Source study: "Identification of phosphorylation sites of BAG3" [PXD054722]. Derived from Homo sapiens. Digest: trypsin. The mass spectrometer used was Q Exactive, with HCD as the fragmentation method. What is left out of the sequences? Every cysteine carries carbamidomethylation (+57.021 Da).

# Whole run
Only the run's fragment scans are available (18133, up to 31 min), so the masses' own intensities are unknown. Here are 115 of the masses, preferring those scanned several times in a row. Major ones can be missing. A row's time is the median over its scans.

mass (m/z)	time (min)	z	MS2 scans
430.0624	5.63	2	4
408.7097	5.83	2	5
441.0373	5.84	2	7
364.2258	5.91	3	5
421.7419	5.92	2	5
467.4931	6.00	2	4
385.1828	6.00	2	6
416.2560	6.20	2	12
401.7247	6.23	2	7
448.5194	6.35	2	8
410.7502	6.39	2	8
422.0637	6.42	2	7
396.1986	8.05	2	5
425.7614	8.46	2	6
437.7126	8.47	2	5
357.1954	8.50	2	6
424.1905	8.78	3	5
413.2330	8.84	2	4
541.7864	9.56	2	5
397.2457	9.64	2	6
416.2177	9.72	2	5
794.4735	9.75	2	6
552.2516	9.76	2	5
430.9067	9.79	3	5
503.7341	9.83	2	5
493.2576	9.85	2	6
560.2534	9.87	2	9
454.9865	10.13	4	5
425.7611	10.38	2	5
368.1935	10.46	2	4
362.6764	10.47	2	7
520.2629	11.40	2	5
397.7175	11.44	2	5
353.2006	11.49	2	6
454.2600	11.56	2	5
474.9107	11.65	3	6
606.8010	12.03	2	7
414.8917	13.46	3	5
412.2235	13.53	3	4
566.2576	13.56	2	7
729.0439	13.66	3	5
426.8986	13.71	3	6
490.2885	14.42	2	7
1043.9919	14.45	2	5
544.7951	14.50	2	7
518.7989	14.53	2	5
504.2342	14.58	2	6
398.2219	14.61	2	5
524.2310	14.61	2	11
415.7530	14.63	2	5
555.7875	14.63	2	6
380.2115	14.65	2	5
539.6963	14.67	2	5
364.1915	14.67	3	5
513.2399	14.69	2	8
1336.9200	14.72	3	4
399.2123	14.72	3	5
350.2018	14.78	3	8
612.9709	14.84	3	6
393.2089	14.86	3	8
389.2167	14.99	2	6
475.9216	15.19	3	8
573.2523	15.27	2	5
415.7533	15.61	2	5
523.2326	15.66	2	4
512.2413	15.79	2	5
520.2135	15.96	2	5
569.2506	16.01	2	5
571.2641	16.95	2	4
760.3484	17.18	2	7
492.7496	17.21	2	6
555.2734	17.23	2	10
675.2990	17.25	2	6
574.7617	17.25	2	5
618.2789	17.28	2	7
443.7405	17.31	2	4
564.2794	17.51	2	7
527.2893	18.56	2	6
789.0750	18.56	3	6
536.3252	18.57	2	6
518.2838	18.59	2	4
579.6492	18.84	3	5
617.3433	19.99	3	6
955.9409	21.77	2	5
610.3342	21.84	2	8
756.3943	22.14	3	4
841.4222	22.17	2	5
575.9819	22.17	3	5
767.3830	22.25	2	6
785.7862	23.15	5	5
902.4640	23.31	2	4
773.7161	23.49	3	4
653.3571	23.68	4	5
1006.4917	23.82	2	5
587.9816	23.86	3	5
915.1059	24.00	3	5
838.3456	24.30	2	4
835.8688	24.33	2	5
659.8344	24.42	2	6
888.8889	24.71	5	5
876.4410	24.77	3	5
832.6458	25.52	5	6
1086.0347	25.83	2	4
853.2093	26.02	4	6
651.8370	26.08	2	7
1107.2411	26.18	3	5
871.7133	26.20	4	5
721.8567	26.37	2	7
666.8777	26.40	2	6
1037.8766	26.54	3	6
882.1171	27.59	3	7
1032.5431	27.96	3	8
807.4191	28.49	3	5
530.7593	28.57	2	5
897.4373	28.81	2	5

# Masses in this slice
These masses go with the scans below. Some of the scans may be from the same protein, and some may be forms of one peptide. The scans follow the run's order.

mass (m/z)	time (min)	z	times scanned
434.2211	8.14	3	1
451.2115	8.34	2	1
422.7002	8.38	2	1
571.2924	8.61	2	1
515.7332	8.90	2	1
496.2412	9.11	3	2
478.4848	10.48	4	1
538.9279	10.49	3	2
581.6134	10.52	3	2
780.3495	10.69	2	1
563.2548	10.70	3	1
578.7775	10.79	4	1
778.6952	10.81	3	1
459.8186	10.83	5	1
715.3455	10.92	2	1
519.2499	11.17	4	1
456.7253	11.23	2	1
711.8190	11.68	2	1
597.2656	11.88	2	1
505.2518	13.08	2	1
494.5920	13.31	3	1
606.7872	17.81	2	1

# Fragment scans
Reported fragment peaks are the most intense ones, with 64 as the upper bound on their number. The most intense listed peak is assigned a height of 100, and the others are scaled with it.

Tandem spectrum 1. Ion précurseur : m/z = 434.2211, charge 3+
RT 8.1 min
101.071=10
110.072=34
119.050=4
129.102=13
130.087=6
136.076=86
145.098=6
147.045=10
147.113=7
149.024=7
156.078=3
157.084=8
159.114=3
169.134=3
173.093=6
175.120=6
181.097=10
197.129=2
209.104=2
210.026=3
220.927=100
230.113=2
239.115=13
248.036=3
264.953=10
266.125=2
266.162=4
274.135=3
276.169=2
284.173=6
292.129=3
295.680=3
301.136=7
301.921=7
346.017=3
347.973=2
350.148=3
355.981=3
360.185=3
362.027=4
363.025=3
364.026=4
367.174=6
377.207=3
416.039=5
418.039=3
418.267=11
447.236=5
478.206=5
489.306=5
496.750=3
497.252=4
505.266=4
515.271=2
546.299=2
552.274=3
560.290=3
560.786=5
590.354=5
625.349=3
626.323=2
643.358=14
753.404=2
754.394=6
Hits:
- YQTHQPVYHK, 0.95
Protein: BAG family molecular chaperone regulator 3 (BAG3, O95817)
Matched peaks: [(101.07, "immonium Q"), (110.07, "immonium H"), (129.10, "y1-H2O"), (130.09, "y1-NH3"), (136.08, "immonium Y"), (147.11, "y1"), (266.16, "y2-H2O"), (284.17, "y2"), (292.13, "b2"), (367.17, "int QTH"), (447.24, "y3"), (496.75, "y8-NH3^2"), (497.25, "int PVYH"), (505.27, "y8^2"), (560.29, "y9-H2O^2"), (560.79, "y9-NH3^2"), (643.36, "y5"), (754.39, "y6-NH3")]

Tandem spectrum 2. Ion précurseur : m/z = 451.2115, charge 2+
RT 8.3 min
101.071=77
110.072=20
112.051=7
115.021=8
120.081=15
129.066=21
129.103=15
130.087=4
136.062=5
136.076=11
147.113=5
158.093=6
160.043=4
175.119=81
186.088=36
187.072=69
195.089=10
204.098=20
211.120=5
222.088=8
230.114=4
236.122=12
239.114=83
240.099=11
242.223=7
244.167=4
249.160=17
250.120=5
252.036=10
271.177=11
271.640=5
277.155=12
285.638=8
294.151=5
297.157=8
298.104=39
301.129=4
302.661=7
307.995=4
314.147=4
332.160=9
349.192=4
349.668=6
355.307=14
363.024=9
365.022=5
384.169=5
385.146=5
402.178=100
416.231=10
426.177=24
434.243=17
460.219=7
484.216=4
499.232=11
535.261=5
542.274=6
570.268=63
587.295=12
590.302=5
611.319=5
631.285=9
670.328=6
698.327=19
Hits:
- THYPAQQG, 0.95
Protein: BAG family molecular chaperone regulator 3 (BAG3, O95817)
Matched peaks: [(101.07, "immonium Q"), (110.07, "immonium H"), (136.08, "immonium Y"), (186.09, "y2-H2O"), (187.07, "y2-NH3"), (204.10, "y2"), (211.12, "a2"), (239.11, "b2"), (250.12, "b4^2"), (285.64, "b5^2"), (297.16, "int PAQ"), (301.13, "int HY"), (314.15, "y3-H2O"), (332.16, "y3"), (349.67, "b6^2"), (384.17, "b3-H2O"), (402.18, "b3"), (460.22, "int YPAQ"), (499.23, "b4"), (542.27, "a5"), (570.27, "b5"), (670.33, "a6"), (698.33, "b6")]

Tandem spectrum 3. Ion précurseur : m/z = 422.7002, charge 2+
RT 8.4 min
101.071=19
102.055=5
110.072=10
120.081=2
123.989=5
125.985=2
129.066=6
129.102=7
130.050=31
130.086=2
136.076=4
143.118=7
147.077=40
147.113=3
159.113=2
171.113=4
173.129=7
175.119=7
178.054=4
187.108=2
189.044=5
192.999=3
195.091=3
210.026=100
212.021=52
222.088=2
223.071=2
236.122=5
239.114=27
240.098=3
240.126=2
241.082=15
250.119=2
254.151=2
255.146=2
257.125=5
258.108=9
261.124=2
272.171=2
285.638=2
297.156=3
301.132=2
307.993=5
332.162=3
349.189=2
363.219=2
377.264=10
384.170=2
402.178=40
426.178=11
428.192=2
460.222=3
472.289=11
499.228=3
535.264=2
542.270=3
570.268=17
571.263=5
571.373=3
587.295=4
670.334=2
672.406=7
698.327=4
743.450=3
Against scan 2, the neutral mass is about 57.02 Da lighter. Shared peaks include scan 2's b2, b3, b4, b4^2, b5, b5^2 and b6. Moved by the same mass: that scan's y2 to 147.08 (y1 here).
Hits:
- THYPAQQ, 0.95
Protein: BAG family molecular chaperone regulator 3 (BAG3, O95817)
Matched peaks: [(101.07, "immonium Q"), (110.07, "immonium H"), (129.07, "y1-H2O"), (130.05, "y1-NH3"), (136.08, "immonium Y"), (147.08, "y1"), (239.11, "b2"), (250.12, "b4^2"), (257.13, "y2-H2O"), (258.11, "y2-NH3"), (285.64, "b5^2"), (297.16, "int PAQ"), (332.16, "int YPA"), (384.17, "b3-H2O"), (402.18, "b3"), (460.22, "int YPAQ"), (499.23, "b4"), (542.27, "a5"), (570.27, "b5"), (670.33, "a6"), (698.33, "b6")]

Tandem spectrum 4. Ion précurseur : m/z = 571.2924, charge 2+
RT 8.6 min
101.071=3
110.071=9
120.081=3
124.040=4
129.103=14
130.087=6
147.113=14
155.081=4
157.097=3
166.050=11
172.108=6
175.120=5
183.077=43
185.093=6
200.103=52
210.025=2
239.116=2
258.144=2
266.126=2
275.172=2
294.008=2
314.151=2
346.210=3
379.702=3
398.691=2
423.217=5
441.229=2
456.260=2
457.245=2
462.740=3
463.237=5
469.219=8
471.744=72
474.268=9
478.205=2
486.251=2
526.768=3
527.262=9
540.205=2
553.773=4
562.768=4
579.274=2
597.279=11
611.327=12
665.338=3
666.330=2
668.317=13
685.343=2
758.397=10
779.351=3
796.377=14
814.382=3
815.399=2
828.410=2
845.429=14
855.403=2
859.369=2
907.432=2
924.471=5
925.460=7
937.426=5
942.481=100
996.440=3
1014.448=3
Hits:
- AQPSFHQAQK, 0.99
Protein: BAG family molecular chaperone regulator 3 (BAG3, O95817)
Matched peaks: [(101.07, "immonium Q"), (110.07, "immonium H"), (120.08, "immonium F"), (129.10, "y1-H2O"), (130.09, "y1-NH3"), (147.11, "y1"), (157.10, "int PS-CO"), (172.11, "a2"), (183.08, "b2-NH3"), (185.09, "int PS"), (200.10, "b2"), (258.14, "y2-NH3"), (266.13, "int HQ"), (275.17, "y2"), (346.21, "y3"), (379.70, "y6^2"), (398.69, "b7^2"), (423.22, "y7^2"), (456.26, "y4-H2O"), (457.25, "y4-NH3"), (462.74, "y8-H2O^2"), (469.22, "int PSFH"), (471.74, "y8^2"), (474.27, "y4"), (526.77, "y9-H2O^2"), (527.26, "y9-NH3^2"), (597.28, "int PSFHQ"), (611.33, "y5"), (668.32, "b6"), (758.40, "y6"), (779.35, "b7-NH3"), (796.38, "b7"), (828.41, "y7-NH3"), (845.43, "y7"), (924.47, "y8-H2O"), (925.46, "y8-NH3"), (942.48, "y8")]

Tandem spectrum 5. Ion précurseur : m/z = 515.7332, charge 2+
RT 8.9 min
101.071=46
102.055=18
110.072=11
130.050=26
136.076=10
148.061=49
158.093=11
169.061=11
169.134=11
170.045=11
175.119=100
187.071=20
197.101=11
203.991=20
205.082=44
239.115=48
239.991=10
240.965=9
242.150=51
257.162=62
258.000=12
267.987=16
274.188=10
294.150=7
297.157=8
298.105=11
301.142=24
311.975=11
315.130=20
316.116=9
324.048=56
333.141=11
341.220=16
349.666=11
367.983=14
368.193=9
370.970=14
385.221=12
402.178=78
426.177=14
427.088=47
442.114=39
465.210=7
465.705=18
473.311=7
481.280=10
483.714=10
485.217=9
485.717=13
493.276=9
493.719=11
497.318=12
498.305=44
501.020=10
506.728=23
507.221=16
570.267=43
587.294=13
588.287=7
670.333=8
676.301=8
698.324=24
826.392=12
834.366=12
Compared with scan 2, the neutral mass is about 129.04 Da heavier. Shared peaks include that scan's b2, b3, b5, b6 and b6^2. Shifted by that mass: scan 2's y2 to 333.14 (y3 here).
Hits:
- THYPAQQGE, 0.99
Protein: BAG family molecular chaperone regulator 3 (BAG3, O95817)
Matched peaks: [(101.07, "immonium Q"), (102.06, "immonium E"), (110.07, "immonium H"), (130.05, "y1-H2O"), (136.08, "immonium Y"), (148.06, "y1"), (187.07, "y2-H2O"), (205.08, "y2"), (239.12, "b2"), (297.16, "int PAQ"), (315.13, "y3-H2O"), (316.12, "y3-NH3"), (333.14, "y3"), (349.67, "b6^2"), (402.18, "b3"), (465.21, "y8^2"), (506.73, "prec-H2O^2"), (507.22, "prec-NH3^2"), (570.27, "b5"), (670.33, "a6"), (698.32, "b6"), (826.39, "b7")]

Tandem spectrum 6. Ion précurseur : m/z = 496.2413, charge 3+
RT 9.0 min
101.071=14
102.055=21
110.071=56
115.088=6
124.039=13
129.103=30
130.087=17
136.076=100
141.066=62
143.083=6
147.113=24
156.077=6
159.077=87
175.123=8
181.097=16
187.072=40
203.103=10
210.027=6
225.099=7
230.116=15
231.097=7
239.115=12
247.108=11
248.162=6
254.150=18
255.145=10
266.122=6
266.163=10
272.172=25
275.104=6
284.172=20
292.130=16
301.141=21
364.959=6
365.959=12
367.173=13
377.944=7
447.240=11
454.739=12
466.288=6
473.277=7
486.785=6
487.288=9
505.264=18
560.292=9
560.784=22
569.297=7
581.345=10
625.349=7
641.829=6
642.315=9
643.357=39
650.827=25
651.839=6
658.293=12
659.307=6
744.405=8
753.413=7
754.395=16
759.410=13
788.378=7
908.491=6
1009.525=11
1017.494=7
Relative to scan 1, the neutral mass is about 186.06 Da heavier. The peaks in common include scan 1's y1, y2, y3, y5 and y8^2.
Hits:
- GEYQTHQPVYHK, 0.99
Protein: BAG family molecular chaperone regulator 3 (BAG3, O95817)
Matched peaks: [(101.07, "immonium Q"), (102.06, "immonium E"), (110.07, "immonium H"), (129.10, "y1-H2O"), (130.09, "y1-NH3"), (136.08, "immonium Y"), (147.11, "y1"), (159.08, "a2"), (187.07, "b2"), (230.12, "int QT"), (239.12, "int TH"), (266.16, "y2-H2O"), (284.17, "y2"), (292.13, "int YQ"), (367.17, "int QTH"), (447.24, "y3"), (454.74, "y7^2"), (505.26, "y8^2"), (560.29, "y9-H2O^2"), (560.78, "y9-NH3^2"), (569.30, "y9^2"), (642.32, "y10-NH3^2"), (643.36, "y5"), (650.83, "y10^2"), (754.40, "y6-NH3"), (1009.53, "y8")]

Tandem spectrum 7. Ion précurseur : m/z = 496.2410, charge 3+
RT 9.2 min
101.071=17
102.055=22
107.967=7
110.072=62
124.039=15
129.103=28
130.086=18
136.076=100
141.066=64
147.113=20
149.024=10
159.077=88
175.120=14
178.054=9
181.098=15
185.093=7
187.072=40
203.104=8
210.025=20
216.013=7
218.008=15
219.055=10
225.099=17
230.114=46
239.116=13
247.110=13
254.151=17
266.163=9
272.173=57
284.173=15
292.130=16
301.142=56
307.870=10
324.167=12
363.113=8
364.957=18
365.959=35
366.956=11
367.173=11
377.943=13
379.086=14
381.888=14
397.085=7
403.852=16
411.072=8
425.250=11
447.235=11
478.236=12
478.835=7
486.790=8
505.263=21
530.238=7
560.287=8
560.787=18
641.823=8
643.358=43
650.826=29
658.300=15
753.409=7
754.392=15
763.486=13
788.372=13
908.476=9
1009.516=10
Same precursor as scan 6 and at about the same time. Shared peaks include that scan's b2, y1, y2, y3, y5, y8, y8^2 and y10^2.
Hits:
- GEYQTHQPVYHK, 0.99
Protein: BAG family molecular chaperone regulator 3 (BAG3, O95817)
Matched peaks: [(101.07, "immonium Q"), (102.06, "immonium E"), (110.07, "immonium H"), (129.10, "y1-H2O"), (130.09, "y1-NH3"), (136.08, "immonium Y"), (147.11, "y1"), (159.08, "a2"), (187.07, "b2"), (266.16, "y2-H2O"), (284.17, "y2"), (367.17, "int QTH"), (447.24, "y3"), (505.26, "y8^2"), (530.24, "int YQTH"), (560.29, "y9-H2O^2"), (560.79, "y9-NH3^2"), (641.82, "y10-H2O^2"), (643.36, "y5"), (650.83, "y10^2"), (754.39, "y6-NH3"), (908.48, "y7"), (1009.52, "y8")]

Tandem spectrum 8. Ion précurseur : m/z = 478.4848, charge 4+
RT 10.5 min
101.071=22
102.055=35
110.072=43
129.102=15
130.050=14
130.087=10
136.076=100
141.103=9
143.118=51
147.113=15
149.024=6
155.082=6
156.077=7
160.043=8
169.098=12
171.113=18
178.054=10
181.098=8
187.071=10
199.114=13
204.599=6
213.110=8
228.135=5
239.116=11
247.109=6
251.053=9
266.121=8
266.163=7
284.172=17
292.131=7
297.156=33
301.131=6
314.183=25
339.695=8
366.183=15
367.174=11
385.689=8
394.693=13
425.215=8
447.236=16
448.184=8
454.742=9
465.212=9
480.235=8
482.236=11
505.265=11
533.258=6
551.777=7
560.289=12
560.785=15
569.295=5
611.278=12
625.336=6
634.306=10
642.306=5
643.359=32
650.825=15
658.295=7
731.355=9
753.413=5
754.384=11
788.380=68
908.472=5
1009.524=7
Against scan 6, this peptide measures about 424.21 Da heavier. Shared peaks include that scan's y2, y3, y5, y7^2, y8, y8^2, y9^2 and y10^2. Shifted by that mass: that scan's b2 to 611.28 (b6 here).
Hits:
- PAQQGEYQTHQPVYHK, 0.99
Protein: BAG family molecular chaperone regulator 3 (BAG3, O95817)
Matched peaks: [(101.07, "immonium Q"), (102.06, "immonium E"), (110.07, "immonium H"), (129.10, "y1-H2O"), (130.09, "y1-NH3"), (136.08, "immonium Y"), (141.10, "a2"), (147.11, "y1"), (169.10, "b2"), (187.07, "int GE"), (239.12, "int TH"), (266.16, "y2-H2O"), (284.17, "y2"), (292.13, "int YQ"), (297.16, "b3"), (301.13, "int YH"), (367.17, "int QTH"), (425.22, "b4"), (447.24, "y3"), (454.74, "y7^2"), (465.21, "b5-NH3"), (482.24, "b5"), (505.27, "y8^2"), (560.29, "y9-H2O^2"), (560.79, "y9-NH3^2"), (569.30, "y9^2"), (611.28, "b6"), (643.36, "y5"), (650.83, "y10^2"), (754.38, "y6-NH3"), (908.47, "y7"), (1009.52, "y8")]

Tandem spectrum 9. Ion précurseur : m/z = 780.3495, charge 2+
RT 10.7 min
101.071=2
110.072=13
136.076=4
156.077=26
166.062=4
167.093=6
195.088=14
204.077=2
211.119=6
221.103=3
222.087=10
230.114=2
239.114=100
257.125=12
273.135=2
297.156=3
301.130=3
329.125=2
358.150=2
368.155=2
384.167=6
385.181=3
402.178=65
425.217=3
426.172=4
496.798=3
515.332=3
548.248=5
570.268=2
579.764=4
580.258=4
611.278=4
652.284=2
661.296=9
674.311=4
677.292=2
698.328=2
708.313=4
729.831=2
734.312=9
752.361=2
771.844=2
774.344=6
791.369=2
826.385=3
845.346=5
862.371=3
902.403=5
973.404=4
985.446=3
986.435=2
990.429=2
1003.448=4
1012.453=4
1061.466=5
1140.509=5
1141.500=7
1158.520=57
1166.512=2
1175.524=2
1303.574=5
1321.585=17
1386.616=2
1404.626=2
Against scan 5, the neutral mass is about 529.23 Da heavier. The peaks in common include scan 5's b2, b3, b5, b6 and b7. Moved by the same mass, divided by the ion's charge: that scan's y1 to 677.29 (y5 here), y2 to 734.31 (y6 here), y3 to 862.37 (y7 here), y8^2 to 729.83 (y12^2 here).
Hits:
- THYPAQQGEYQTH, 0.99
Protein: BAG family molecular chaperone regulator 3 (BAG3, O95817)
Matched peaks: [(101.07, "immonium Q"), (110.07, "immonium H"), (136.08, "immonium Y"), (156.08, "y1"), (211.12, "a2"), (221.10, "b2-H2O"), (230.11, "int QT"), (239.11, "b2"), (257.13, "y2"), (273.14, "int HY-CO"), (297.16, "int PAQ"), (301.13, "int HY"), (368.16, "y3-NH3"), (384.17, "b3-H2O"), (385.18, "y3"), (402.18, "b3"), (425.22, "int PAQQ"), (548.25, "y4"), (570.27, "b5"), (579.76, "y10^2"), (611.28, "int PAQQGE"), (652.28, "b11^2"), (661.30, "y11^2"), (677.29, "y5"), (698.33, "b6"), (729.83, "y12^2"), (734.31, "y6"), (826.39, "b7"), (845.35, "y7-NH3"), (862.37, "y7"), (973.40, "y8-NH3"), (990.43, "y8"), (1012.45, "b9"), (1061.47, "y9"), (1140.51, "y10-H2O"), (1141.50, "y10-NH3"), (1158.52, "y10"), (1175.52, "b10"), (1303.57, "b11"), (1321.59, "y11"), (1386.62, "b12-H2O"), (1404.63, "b12")]

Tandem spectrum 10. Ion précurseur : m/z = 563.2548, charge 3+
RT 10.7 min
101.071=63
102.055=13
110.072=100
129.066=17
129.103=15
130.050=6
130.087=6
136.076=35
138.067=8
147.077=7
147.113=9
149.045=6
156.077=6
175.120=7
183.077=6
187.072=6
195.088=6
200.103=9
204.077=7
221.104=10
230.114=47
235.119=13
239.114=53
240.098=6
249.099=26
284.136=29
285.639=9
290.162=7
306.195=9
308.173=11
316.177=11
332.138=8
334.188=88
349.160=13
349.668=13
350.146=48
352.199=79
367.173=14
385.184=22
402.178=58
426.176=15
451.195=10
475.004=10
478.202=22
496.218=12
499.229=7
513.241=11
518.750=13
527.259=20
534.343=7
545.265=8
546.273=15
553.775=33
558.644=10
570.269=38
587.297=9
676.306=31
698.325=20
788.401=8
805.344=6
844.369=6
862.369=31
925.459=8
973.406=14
Against scan 9, this peptide measures about 128.06 Da heavier. Shared peaks include scan 9's b2, b3, b5 and b6. Shifted by that mass: that scan's y1 to 284.14 (y2 here), y2 to 385.18 (y3 here), y3 to 513.24 (y4 here), y4 to 676.31 (y5 here), y5 to 805.34 (y6 here).
Hits:
- THYPAQQGEYQTHQ, 0.99
Protein: BAG family molecular chaperone regulator 3 (BAG3, O95817)
Matched peaks: [(101.07, "immonium Q"), (102.06, "immonium E"), (110.07, "immonium H"), (129.07, "y1-H2O"), (130.05, "y1-NH3"), (136.08, "immonium Y"), (147.08, "y1"), (187.07, "int GE"), (200.10, "int AQ"), (221.10, "b2-H2O"), (230.11, "int QT"), (239.11, "b2"), (284.14, "y2"), (285.64, "b5^2"), (349.67, "b6^2"), (367.17, "y3-H2O"), (385.18, "y3"), (402.18, "b3"), (496.22, "y4-NH3"), (499.23, "b4"), (513.24, "y4"), (570.27, "b5"), (676.31, "y5"), (698.33, "b6"), (805.34, "y6"), (844.37, "y7-H2O"), (862.37, "y7"), (973.41, "y8-NH3")]

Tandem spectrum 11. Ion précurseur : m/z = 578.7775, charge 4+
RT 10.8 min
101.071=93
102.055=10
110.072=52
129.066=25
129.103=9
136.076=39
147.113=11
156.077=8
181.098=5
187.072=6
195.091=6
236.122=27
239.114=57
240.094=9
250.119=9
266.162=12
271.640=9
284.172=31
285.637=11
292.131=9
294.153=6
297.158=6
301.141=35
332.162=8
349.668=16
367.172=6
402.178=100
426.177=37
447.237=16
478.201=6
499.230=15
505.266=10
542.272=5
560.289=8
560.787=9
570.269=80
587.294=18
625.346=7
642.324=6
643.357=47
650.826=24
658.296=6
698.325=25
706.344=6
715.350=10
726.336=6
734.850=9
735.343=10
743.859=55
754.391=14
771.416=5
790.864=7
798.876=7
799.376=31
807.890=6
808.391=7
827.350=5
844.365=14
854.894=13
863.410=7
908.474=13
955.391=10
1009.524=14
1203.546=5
Against scan 8, this peptide measures about 401.17 Da heavier. Shared peaks include that scan's y1, y2, y3, y5, y7, y8, y8^2 and y10^2. Moved by the same mass: that scan's b2 to 570.27 (b5 here), b3 to 698.33 (b6 here).
Hits:
- THYPAQQGEYQTHQPVYHK, 0.99
Protein: BAG family molecular chaperone regulator 3 (BAG3, O95817)
Matched peaks: [(101.07, "immonium Q"), (102.06, "immonium E"), (110.07, "immonium H"), (129.10, "y1-H2O"), (136.08, "immonium Y"), (147.11, "y1"), (187.07, "int GE"), (239.11, "b2"), (250.12, "b4^2"), (266.16, "y2-H2O"), (284.17, "y2"), (285.64, "b5^2"), (292.13, "int YQ"), (297.16, "int PAQ"), (332.16, "int YPA"), (349.67, "b6^2"), (367.17, "int QTH"), (402.18, "b3"), (447.24, "y3"), (499.23, "b4"), (505.27, "y8^2"), (542.27, "a5"), (560.29, "y9-H2O^2"), (560.79, "y9-NH3^2"), (570.27, "b5"), (643.36, "y5"), (650.83, "y10^2"), (698.33, "b6"), (706.34, "y11-H2O^2"), (715.35, "y11^2"), (734.85, "y12-H2O^2"), (735.34, "y12-NH3^2"), (743.86, "y12^2"), (754.39, "y6-NH3"), (771.42, "y6"), (798.88, "y13-H2O^2"), (799.38, "y13-NH3^2"), (807.89, "y13^2"), (808.39, "y13^2 M+1"), (863.41, "y14-NH3^2"), (908.47, "y7"), (1009.52, "y8")]

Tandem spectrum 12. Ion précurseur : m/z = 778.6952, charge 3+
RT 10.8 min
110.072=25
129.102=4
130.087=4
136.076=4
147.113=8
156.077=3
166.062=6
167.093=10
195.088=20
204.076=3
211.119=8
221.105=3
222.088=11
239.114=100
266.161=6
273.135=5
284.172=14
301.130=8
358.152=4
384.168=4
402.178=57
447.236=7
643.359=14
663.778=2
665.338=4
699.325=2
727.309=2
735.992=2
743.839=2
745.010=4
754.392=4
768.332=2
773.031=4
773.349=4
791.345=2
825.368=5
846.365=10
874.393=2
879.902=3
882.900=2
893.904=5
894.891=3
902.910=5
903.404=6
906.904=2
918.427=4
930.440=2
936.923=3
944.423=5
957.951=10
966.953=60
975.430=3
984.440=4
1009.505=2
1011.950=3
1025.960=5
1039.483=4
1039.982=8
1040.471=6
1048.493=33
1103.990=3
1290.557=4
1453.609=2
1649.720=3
Against scan 11, this peptide measures about 21.98 Da heavier. The peaks in common include scan 11's b2, b3, y1, y2, y3 and y5.
Hits:
- THYPAQQGEYQTHQPVYHK, carrying a sodium ion in place of a proton (+21.982 Da) at an undetermined site, 0.90
Protein: BAG family molecular chaperone regulator 3 (BAG3, O95817)
Matched peaks: [(110.07, "immonium H"), (129.10, "y1-H2O"), (130.09, "y1-NH3"), (136.08, "immonium Y"), (147.11, "y1"), (211.12, "a2"), (221.11, "b2-H2O"), (239.11, "b2"), (266.16, "y2-H2O"), (273.14, "int HY-CO"), (284.17, "y2"), (301.13, "int HY"), (384.17, "b3-H2O"), (402.18, "b3"), (447.24, "y3"), (643.36, "y5"), (699.33, "y17^3"), (745.01, "y18^3"), (754.39, "y6-NH3"), (846.37, "b14^2"), (874.39, "y14-NH3^2"), (894.89, "b15^2"), (918.43, "y15^2"), (944.42, "b16^2"), (957.95, "y16-H2O^2"), (966.95, "y16^2"), (1025.96, "b17^2"), (1039.48, "y17-H2O^2"), (1039.98, "y17-H2O^2 M+1"), (1048.49, "y17^2")]

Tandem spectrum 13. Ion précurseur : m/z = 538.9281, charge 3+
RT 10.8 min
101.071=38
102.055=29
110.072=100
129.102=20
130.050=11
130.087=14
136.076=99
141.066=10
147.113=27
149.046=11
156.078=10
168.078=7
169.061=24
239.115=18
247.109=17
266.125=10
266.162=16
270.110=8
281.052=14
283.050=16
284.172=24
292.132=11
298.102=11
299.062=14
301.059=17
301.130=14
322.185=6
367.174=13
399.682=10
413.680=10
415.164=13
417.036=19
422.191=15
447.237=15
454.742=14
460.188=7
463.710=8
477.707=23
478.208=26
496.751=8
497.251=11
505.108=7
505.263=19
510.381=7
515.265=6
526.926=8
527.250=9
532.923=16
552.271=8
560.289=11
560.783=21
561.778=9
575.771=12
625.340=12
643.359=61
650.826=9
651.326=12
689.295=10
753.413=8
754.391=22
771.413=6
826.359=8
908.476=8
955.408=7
Against scan 6, this peptide measures about 128.06 Da heavier. Shared peaks include that scan's y1, y2, y3, y5, y7^2, y8^2 and y10^2.
Hits:
- QGEYQTHQPVYHK, 0.99
Protein: BAG family molecular chaperone regulator 3 (BAG3, O95817)
Matched peaks: [(101.07, "a1"), (102.06, "immonium E"), (110.07, "immonium H"), (129.10, "y1-H2O"), (130.09, "y1-NH3"), (136.08, "immonium Y"), (147.11, "y1"), (168.08, "b2-H2O"), (169.06, "b2-NH3"), (239.12, "int TH"), (266.13, "int HQ"), (266.16, "y2-H2O"), (284.17, "y2"), (292.13, "int YQ"), (298.10, "b3-NH3"), (301.13, "int YH"), (322.19, "y5^2"), (367.17, "int QTH"), (413.68, "b7-H2O^2"), (447.24, "y3"), (454.74, "y7^2"), (460.19, "b4-H2O"), (477.71, "b8-H2O^2"), (478.21, "b8-NH3^2"), (496.75, "y8-NH3^2"), (497.25, "int PVYH"), (505.26, "y8^2"), (532.92, "prec-H2O^3"), (560.29, "y9-H2O^2"), (560.78, "y9-NH3^2"), (575.77, "b10-H2O^2"), (643.36, "y5"), (650.83, "y10^2"), (651.33, "y10^2 M+1"), (689.30, "b6-H2O"), (754.39, "y6-NH3"), (771.41, "y6"), (826.36, "b7-H2O"), (908.48, "y7")]

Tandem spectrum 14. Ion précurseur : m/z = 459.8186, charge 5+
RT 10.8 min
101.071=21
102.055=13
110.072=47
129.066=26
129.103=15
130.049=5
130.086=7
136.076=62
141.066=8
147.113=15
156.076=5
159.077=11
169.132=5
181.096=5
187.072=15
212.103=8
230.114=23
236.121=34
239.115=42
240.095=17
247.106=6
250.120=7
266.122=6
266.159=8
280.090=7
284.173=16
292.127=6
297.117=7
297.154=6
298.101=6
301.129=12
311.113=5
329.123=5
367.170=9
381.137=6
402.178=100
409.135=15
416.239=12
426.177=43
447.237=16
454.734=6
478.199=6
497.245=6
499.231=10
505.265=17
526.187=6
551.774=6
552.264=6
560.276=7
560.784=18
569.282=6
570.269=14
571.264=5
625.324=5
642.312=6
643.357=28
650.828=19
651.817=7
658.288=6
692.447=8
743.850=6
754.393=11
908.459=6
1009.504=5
Hits: unknown

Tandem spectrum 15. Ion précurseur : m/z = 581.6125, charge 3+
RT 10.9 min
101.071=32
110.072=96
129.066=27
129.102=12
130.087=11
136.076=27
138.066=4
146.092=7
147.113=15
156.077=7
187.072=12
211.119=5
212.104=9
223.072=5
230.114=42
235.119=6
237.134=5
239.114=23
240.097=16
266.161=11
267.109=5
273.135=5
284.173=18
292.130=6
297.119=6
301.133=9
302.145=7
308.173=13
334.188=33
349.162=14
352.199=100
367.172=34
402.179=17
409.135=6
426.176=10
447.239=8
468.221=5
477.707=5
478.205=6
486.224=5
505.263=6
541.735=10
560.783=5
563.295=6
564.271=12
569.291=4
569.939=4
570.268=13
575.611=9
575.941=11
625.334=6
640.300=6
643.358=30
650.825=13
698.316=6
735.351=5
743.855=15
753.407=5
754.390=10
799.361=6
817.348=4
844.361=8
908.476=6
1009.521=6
Against scan 13, this peptide measures about 128.05 Da heavier. The peaks in common include scan 13's y1, y2, y3, y5, y7, y8^2 and y10^2.
Hits:
- QQGEYQTHQPVYHK, 0.99
Protein: BAG family molecular chaperone regulator 3 (BAG3, O95817)
Matched peaks: [(101.07, "a1"), (110.07, "immonium H"), (129.10, "y1-H2O"), (130.09, "y1-NH3"), (136.08, "immonium Y"), (147.11, "y1"), (187.07, "int GE"), (212.10, "int QT-H2O"), (230.11, "int QT"), (239.11, "b2-H2O"), (240.10, "b2-NH3"), (266.16, "y2-H2O"), (284.17, "y2"), (292.13, "int YQ"), (297.12, "b3-NH3"), (349.16, "int QTH-H2O"), (367.17, "int QTH"), (447.24, "y3"), (477.71, "b8-H2O^2"), (478.21, "b8-NH3^2"), (505.26, "y8^2"), (541.74, "b9-H2O^2"), (560.78, "y9-NH3^2"), (569.29, "y9^2"), (575.61, "prec-H2O^3"), (575.94, "prec-NH3^3"), (643.36, "y5"), (650.83, "y10^2"), (735.35, "y12-NH3^2"), (743.86, "y12^2"), (754.39, "y6-NH3"), (817.35, "b7-H2O"), (908.48, "y7"), (1009.52, "y8")]

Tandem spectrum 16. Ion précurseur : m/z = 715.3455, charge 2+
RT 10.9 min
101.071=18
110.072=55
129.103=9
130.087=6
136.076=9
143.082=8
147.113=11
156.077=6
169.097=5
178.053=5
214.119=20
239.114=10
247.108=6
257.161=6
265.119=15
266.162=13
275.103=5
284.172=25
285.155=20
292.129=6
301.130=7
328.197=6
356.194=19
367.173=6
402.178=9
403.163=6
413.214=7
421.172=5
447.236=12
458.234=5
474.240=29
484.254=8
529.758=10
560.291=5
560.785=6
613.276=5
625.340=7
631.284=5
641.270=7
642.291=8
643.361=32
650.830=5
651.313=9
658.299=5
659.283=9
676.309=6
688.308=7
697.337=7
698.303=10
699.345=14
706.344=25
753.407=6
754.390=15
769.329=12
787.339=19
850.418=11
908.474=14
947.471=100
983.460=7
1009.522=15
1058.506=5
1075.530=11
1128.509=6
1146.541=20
Compared with scan 7, the neutral mass is about 57.02 Da lighter. Shared peaks include scan 7's y1, y2, y3, y5, y7, y8 and y10^2.
Hits:
- EYQTHQPVYHK, 0.99
Protein: BAG family molecular chaperone regulator 3 (BAG3, O95817)
Matched peaks: [(101.07, "immonium Q"), (110.07, "immonium H"), (129.10, "y1-H2O"), (130.09, "y1-NH3"), (136.08, "immonium Y"), (147.11, "y1"), (239.11, "int TH"), (265.12, "a2"), (266.16, "y2-H2O"), (275.10, "b2-H2O"), (284.17, "y2"), (292.13, "int YQ"), (301.13, "int YH"), (367.17, "int QTH"), (403.16, "b3-H2O"), (421.17, "b3"), (447.24, "y3"), (560.29, "y9-H2O^2"), (560.79, "y9-NH3^2"), (631.28, "a5"), (641.27, "b5-H2O"), (642.29, "b10^2"), (643.36, "y5"), (650.83, "y10^2"), (659.28, "b5"), (706.34, "prec-H2O^2"), (754.39, "y6-NH3"), (769.33, "b6-H2O"), (787.34, "b6"), (908.47, "y7"), (983.46, "b8"), (1009.52, "y8"), (1128.51, "b9-H2O")]

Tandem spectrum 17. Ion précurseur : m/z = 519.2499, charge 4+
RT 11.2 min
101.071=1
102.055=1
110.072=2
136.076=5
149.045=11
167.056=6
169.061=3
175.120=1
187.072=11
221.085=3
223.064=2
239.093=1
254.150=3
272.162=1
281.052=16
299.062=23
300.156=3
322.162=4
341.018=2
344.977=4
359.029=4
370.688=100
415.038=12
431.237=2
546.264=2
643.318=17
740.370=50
Hits: none found

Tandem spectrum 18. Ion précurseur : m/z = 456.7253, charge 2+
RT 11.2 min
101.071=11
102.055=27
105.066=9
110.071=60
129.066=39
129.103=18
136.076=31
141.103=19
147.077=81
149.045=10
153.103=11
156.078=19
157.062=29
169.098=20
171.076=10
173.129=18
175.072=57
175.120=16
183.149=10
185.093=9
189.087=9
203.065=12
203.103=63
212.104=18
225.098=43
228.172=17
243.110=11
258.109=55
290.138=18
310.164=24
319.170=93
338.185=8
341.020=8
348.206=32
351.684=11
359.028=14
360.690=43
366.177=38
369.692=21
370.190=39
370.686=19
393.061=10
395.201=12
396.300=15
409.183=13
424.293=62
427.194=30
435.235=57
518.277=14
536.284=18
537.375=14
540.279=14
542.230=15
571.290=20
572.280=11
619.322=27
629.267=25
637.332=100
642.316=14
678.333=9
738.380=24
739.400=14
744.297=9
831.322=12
Hits:
- SSTPLHSPS, 0.99
Protein: BAG family molecular chaperone regulator 3 (BAG3, O95817)
Matched peaks: [(110.07, "immonium H"), (147.08, "a2"), (157.06, "b2-H2O"), (171.08, "int ST-H2O"), (175.07, "b2"), (185.09, "y2-H2O"), (189.09, "int ST"), (203.10, "y2"), (225.10, "int HS"), (258.11, "b3-H2O"), (290.14, "y3"), (310.16, "y6-H2O^2"), (319.17, "y6^2"), (338.19, "int LHS"), (348.21, "int PLH"), (360.69, "y7-H2O^2"), (369.69, "y7^2"), (395.20, "b8-H2O^2"), (409.18, "y4-H2O"), (427.19, "y4"), (435.24, "int PLHS"), (540.28, "y5"), (619.32, "y6-H2O"), (637.33, "y6"), (738.38, "y7")]

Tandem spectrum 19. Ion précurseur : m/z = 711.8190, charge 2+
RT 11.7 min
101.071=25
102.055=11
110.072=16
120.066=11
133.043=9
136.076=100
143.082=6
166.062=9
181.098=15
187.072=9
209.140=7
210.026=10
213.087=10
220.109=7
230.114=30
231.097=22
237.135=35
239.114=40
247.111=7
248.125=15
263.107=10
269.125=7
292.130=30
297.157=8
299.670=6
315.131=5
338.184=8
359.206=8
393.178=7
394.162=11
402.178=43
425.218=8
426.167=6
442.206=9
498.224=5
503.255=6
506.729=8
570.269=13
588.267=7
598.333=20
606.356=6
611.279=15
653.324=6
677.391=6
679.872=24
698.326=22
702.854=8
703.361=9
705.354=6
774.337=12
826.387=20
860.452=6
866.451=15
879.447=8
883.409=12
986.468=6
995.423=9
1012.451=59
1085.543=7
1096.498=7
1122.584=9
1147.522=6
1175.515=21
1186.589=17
Compared with scan 9, the neutral mass is about 137.06 Da lighter. The peaks in common include scan 9's b2, b3, b5, b6, b7, b9 and b10. Shifted by that mass: that scan's y2 to 120.07 (y1 here), y3 to 248.13 (y2 here).
Hits:
- THYPAQQGEYQT, 0.99
Protein: BAG family molecular chaperone regulator 3 (BAG3, O95817)
Matched peaks: [(101.07, "immonium Q"), (102.06, "y1-H2O"), (110.07, "immonium H"), (120.07, "y1"), (136.08, "immonium Y"), (187.07, "int GE"), (230.11, "y2-H2O"), (231.10, "y2-NH3"), (239.11, "b2"), (248.13, "y2"), (292.13, "int YQ"), (297.16, "int PAQ"), (315.13, "int QGE"), (393.18, "y3-H2O"), (394.16, "y3-NH3"), (402.18, "b3"), (425.22, "int PAQQ"), (442.21, "b8^2"), (506.73, "b9^2"), (570.27, "b5"), (588.27, "b10^2"), (611.28, "int PAQQGE"), (698.33, "b6"), (826.39, "b7"), (883.41, "b8"), (995.42, "b9-NH3"), (1012.45, "b9"), (1147.52, "a10"), (1175.52, "b10")]

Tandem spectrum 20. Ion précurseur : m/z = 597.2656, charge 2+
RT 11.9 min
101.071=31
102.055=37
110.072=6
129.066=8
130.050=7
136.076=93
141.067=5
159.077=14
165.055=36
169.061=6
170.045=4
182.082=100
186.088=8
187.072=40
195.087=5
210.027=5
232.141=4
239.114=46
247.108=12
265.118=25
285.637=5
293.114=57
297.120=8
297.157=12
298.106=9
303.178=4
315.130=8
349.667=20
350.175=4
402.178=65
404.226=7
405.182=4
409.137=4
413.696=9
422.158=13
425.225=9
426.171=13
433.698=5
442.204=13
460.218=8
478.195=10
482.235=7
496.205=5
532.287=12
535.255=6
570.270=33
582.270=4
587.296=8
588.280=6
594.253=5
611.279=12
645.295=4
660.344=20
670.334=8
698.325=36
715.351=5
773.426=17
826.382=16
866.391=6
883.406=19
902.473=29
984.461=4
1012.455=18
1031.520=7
Relative to scan 5, this peptide measures about 163.06 Da heavier. The peaks in common include scan 5's b2, b3, b5, b6, b6^2 and b7. Shifted by that mass: that scan's y3 to 496.21 (y4 here).
Hits:
- THYPAQQGEY, 0.99
Protein: BAG family molecular chaperone regulator 3 (BAG3, O95817)
Matched peaks: [(101.07, "immonium Q"), (102.06, "immonium E"), (110.07, "immonium H"), (136.08, "immonium Y"), (159.08, "int GE-CO"), (169.06, "int GE-H2O"), (182.08, "y1"), (186.09, "int QG"), (187.07, "int GE"), (239.11, "b2"), (285.64, "b5^2"), (293.11, "y2-H2O"), (297.12, "int QGE-H2O"), (297.16, "int PAQ"), (315.13, "int QGE"), (349.67, "b6^2"), (402.18, "b3"), (405.18, "b7-NH3^2"), (413.70, "b7^2"), (433.70, "b8-NH3^2"), (442.20, "b8^2"), (460.22, "int YPAQ"), (478.20, "y4-H2O"), (482.24, "int PAQQG"), (496.21, "y4"), (570.27, "b5"), (611.28, "int PAQQGE"), (670.33, "a6"), (698.33, "b6"), (826.38, "b7"), (866.39, "b8-NH3"), (883.41, "b8"), (984.46, "a9"), (1012.46, "b9")]

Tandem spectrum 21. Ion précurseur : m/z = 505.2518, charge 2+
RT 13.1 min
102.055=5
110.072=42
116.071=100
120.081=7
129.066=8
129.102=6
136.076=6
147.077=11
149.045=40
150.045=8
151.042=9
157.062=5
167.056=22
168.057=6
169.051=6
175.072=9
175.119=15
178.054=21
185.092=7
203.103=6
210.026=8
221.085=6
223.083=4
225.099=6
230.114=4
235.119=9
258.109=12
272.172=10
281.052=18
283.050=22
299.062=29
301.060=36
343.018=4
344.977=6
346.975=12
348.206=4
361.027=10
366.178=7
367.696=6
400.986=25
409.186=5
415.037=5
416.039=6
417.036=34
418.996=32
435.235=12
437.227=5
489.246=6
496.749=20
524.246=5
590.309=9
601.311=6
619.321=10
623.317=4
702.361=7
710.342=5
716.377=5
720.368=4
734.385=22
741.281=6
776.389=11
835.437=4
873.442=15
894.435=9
Against scan 18, this peptide measures about 97.05 Da heavier. Recurring here: scan 18's b2. Shifted by that mass, divided by the ion's charge: that scan's y4 to 524.25 (y5 here), y6 to 734.39 (y7 here), y6^2 to 367.70 (y7^2 here), y7 to 835.44 (y8 here).
Hits:
- SSTPLHSPSP, 0.99
Protein: BAG family molecular chaperone regulator 3 (BAG3, O95817)
Matched peaks: [(110.07, "immonium H"), (116.07, "y1"), (147.08, "a2"), (157.06, "b2-H2O"), (175.07, "b2"), (185.09, "y2-H2O"), (203.10, "y2"), (258.11, "b3-H2O"), (348.21, "int PLH"), (367.70, "y7^2"), (409.19, "int HSPS"), (435.24, "int PLHS"), (524.25, "y5"), (619.32, "y6-H2O"), (623.32, "b6"), (710.34, "b7"), (716.38, "y7-H2O"), (734.39, "y7"), (835.44, "y8"), (894.44, "b9")]

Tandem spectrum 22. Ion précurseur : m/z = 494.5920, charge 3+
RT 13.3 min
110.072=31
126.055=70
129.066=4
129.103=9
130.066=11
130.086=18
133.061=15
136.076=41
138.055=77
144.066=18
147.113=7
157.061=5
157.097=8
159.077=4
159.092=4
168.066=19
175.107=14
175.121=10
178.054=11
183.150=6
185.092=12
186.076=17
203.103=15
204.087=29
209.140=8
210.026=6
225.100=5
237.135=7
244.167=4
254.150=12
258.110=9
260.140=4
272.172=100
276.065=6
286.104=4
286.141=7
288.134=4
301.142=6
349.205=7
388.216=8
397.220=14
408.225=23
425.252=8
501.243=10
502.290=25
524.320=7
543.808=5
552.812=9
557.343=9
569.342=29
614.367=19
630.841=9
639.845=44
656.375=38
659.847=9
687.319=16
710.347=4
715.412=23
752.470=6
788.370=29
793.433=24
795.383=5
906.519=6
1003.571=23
Hits:
- SSTPLHSPSPIR plus O-linked sugar of composition HexNAc1 (+203.079 Da), site not determined, 0.90
Protein: BAG family molecular chaperone regulator 3 (BAG3, O95817)
Matched peaks: [(110.07, "immonium H"), (138.06, "HexNAc fragment"), (144.07, "HexNAc fragment"), (157.06, "b2-H2O"), (157.10, "int SP-CO"), (168.07, "HexNAc-2H2O"), (175.12, "y1"), (185.09, "int SP"), (186.08, "HexNAc-H2O"), (204.09, "HexNAc"), (225.10, "int HS"), (258.11, "b3-H2O"), (286.14, "int STP"), (388.22, "y7-H2O^2"), (397.22, "y7^2"), (502.29, "y9^2"), (543.81, "y10-H2O^2"), (552.81, "y10^2"), (569.34, "y5"), (639.85, "Y0^2"), (656.38, "y6"), (710.35, "b7"), (793.43, "y7"), (906.52, "y8"), (1003.57, "y9")]

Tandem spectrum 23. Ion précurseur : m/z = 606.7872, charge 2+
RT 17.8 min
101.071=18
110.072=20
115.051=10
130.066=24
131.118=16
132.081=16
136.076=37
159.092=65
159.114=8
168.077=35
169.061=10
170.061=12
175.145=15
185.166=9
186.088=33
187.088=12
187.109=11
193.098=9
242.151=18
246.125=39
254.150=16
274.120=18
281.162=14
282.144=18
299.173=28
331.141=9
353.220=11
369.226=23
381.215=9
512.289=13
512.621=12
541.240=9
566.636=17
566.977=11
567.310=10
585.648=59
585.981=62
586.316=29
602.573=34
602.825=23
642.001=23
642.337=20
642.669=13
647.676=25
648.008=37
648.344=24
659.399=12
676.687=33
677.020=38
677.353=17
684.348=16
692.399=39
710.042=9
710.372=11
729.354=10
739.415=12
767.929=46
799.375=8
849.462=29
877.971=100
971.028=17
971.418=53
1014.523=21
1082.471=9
Hits:
- IQGDDWEPRP, 0.99
Protein: BAG family molecular chaperone regulator 3 (BAG3, O95817)
Matched peaks: [(101.07, "immonium Q"), (159.09, "immonium W"), (242.15, "b2"), (281.16, "b3-H2O"), (282.14, "b3-NH3"), (299.17, "b3"), (369.23, "y3"), (541.24, "y9-H2O^2"), (684.35, "y5"), (799.38, "y6"), (971.42, "y8")]

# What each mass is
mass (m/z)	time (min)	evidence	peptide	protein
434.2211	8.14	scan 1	YQTHQPVYHK	BAG3
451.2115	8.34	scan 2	THYPAQQG	BAG3
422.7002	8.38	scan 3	THYPAQQ	BAG3
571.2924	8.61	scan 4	AQPSFHQAQK	BAG3
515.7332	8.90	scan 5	THYPAQQGE	BAG3
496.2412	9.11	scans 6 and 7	GEYQTHQPVYHK	BAG3
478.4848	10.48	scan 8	PAQQGEYQTHQPVYHK	BAG3
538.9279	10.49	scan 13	QGEYQTHQPVYHK	BAG3
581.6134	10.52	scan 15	QQGEYQTHQPVYHK	BAG3
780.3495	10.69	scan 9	THYPAQQGEYQTH	BAG3
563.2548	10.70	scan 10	THYPAQQGEYQTHQ	BAG3
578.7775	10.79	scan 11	THYPAQQGEYQTHQPVYHK	BAG3
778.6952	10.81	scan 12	THYPAQQGEYQTHQPVYHK and a sodium ion in place of a proton (+21.982 Da), position not fixed by the fragments	BAG3
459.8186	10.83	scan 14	unassigned	-
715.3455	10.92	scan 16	EYQTHQPVYHK	BAG3
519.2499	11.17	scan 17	unassigned	-
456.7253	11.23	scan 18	SSTPLHSPS	BAG3
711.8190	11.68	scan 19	THYPAQQGEYQT	BAG3
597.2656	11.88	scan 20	THYPAQQGEY	BAG3
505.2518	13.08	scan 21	SSTPLHSPSP	BAG3
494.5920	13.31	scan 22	SSTPLHSPSPIR with O-linked sugar of composition HexNAc1 (+203.079 Da); the site is not settled	BAG3
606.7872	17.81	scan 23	IQGDDWEPRP	BAG3

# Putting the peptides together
- Scans 1, 2, 3, 4, 5, 6, 7, 8, 9, 10, 11, 12, 13, 15, 16, 18, 19, 20, 21, 22 and 23: 19 peptides of BAG family molecular chaperone regulator 3 (BAG3, O95817). These scans cover residues 221-259 and 283-294 of its 575 residues.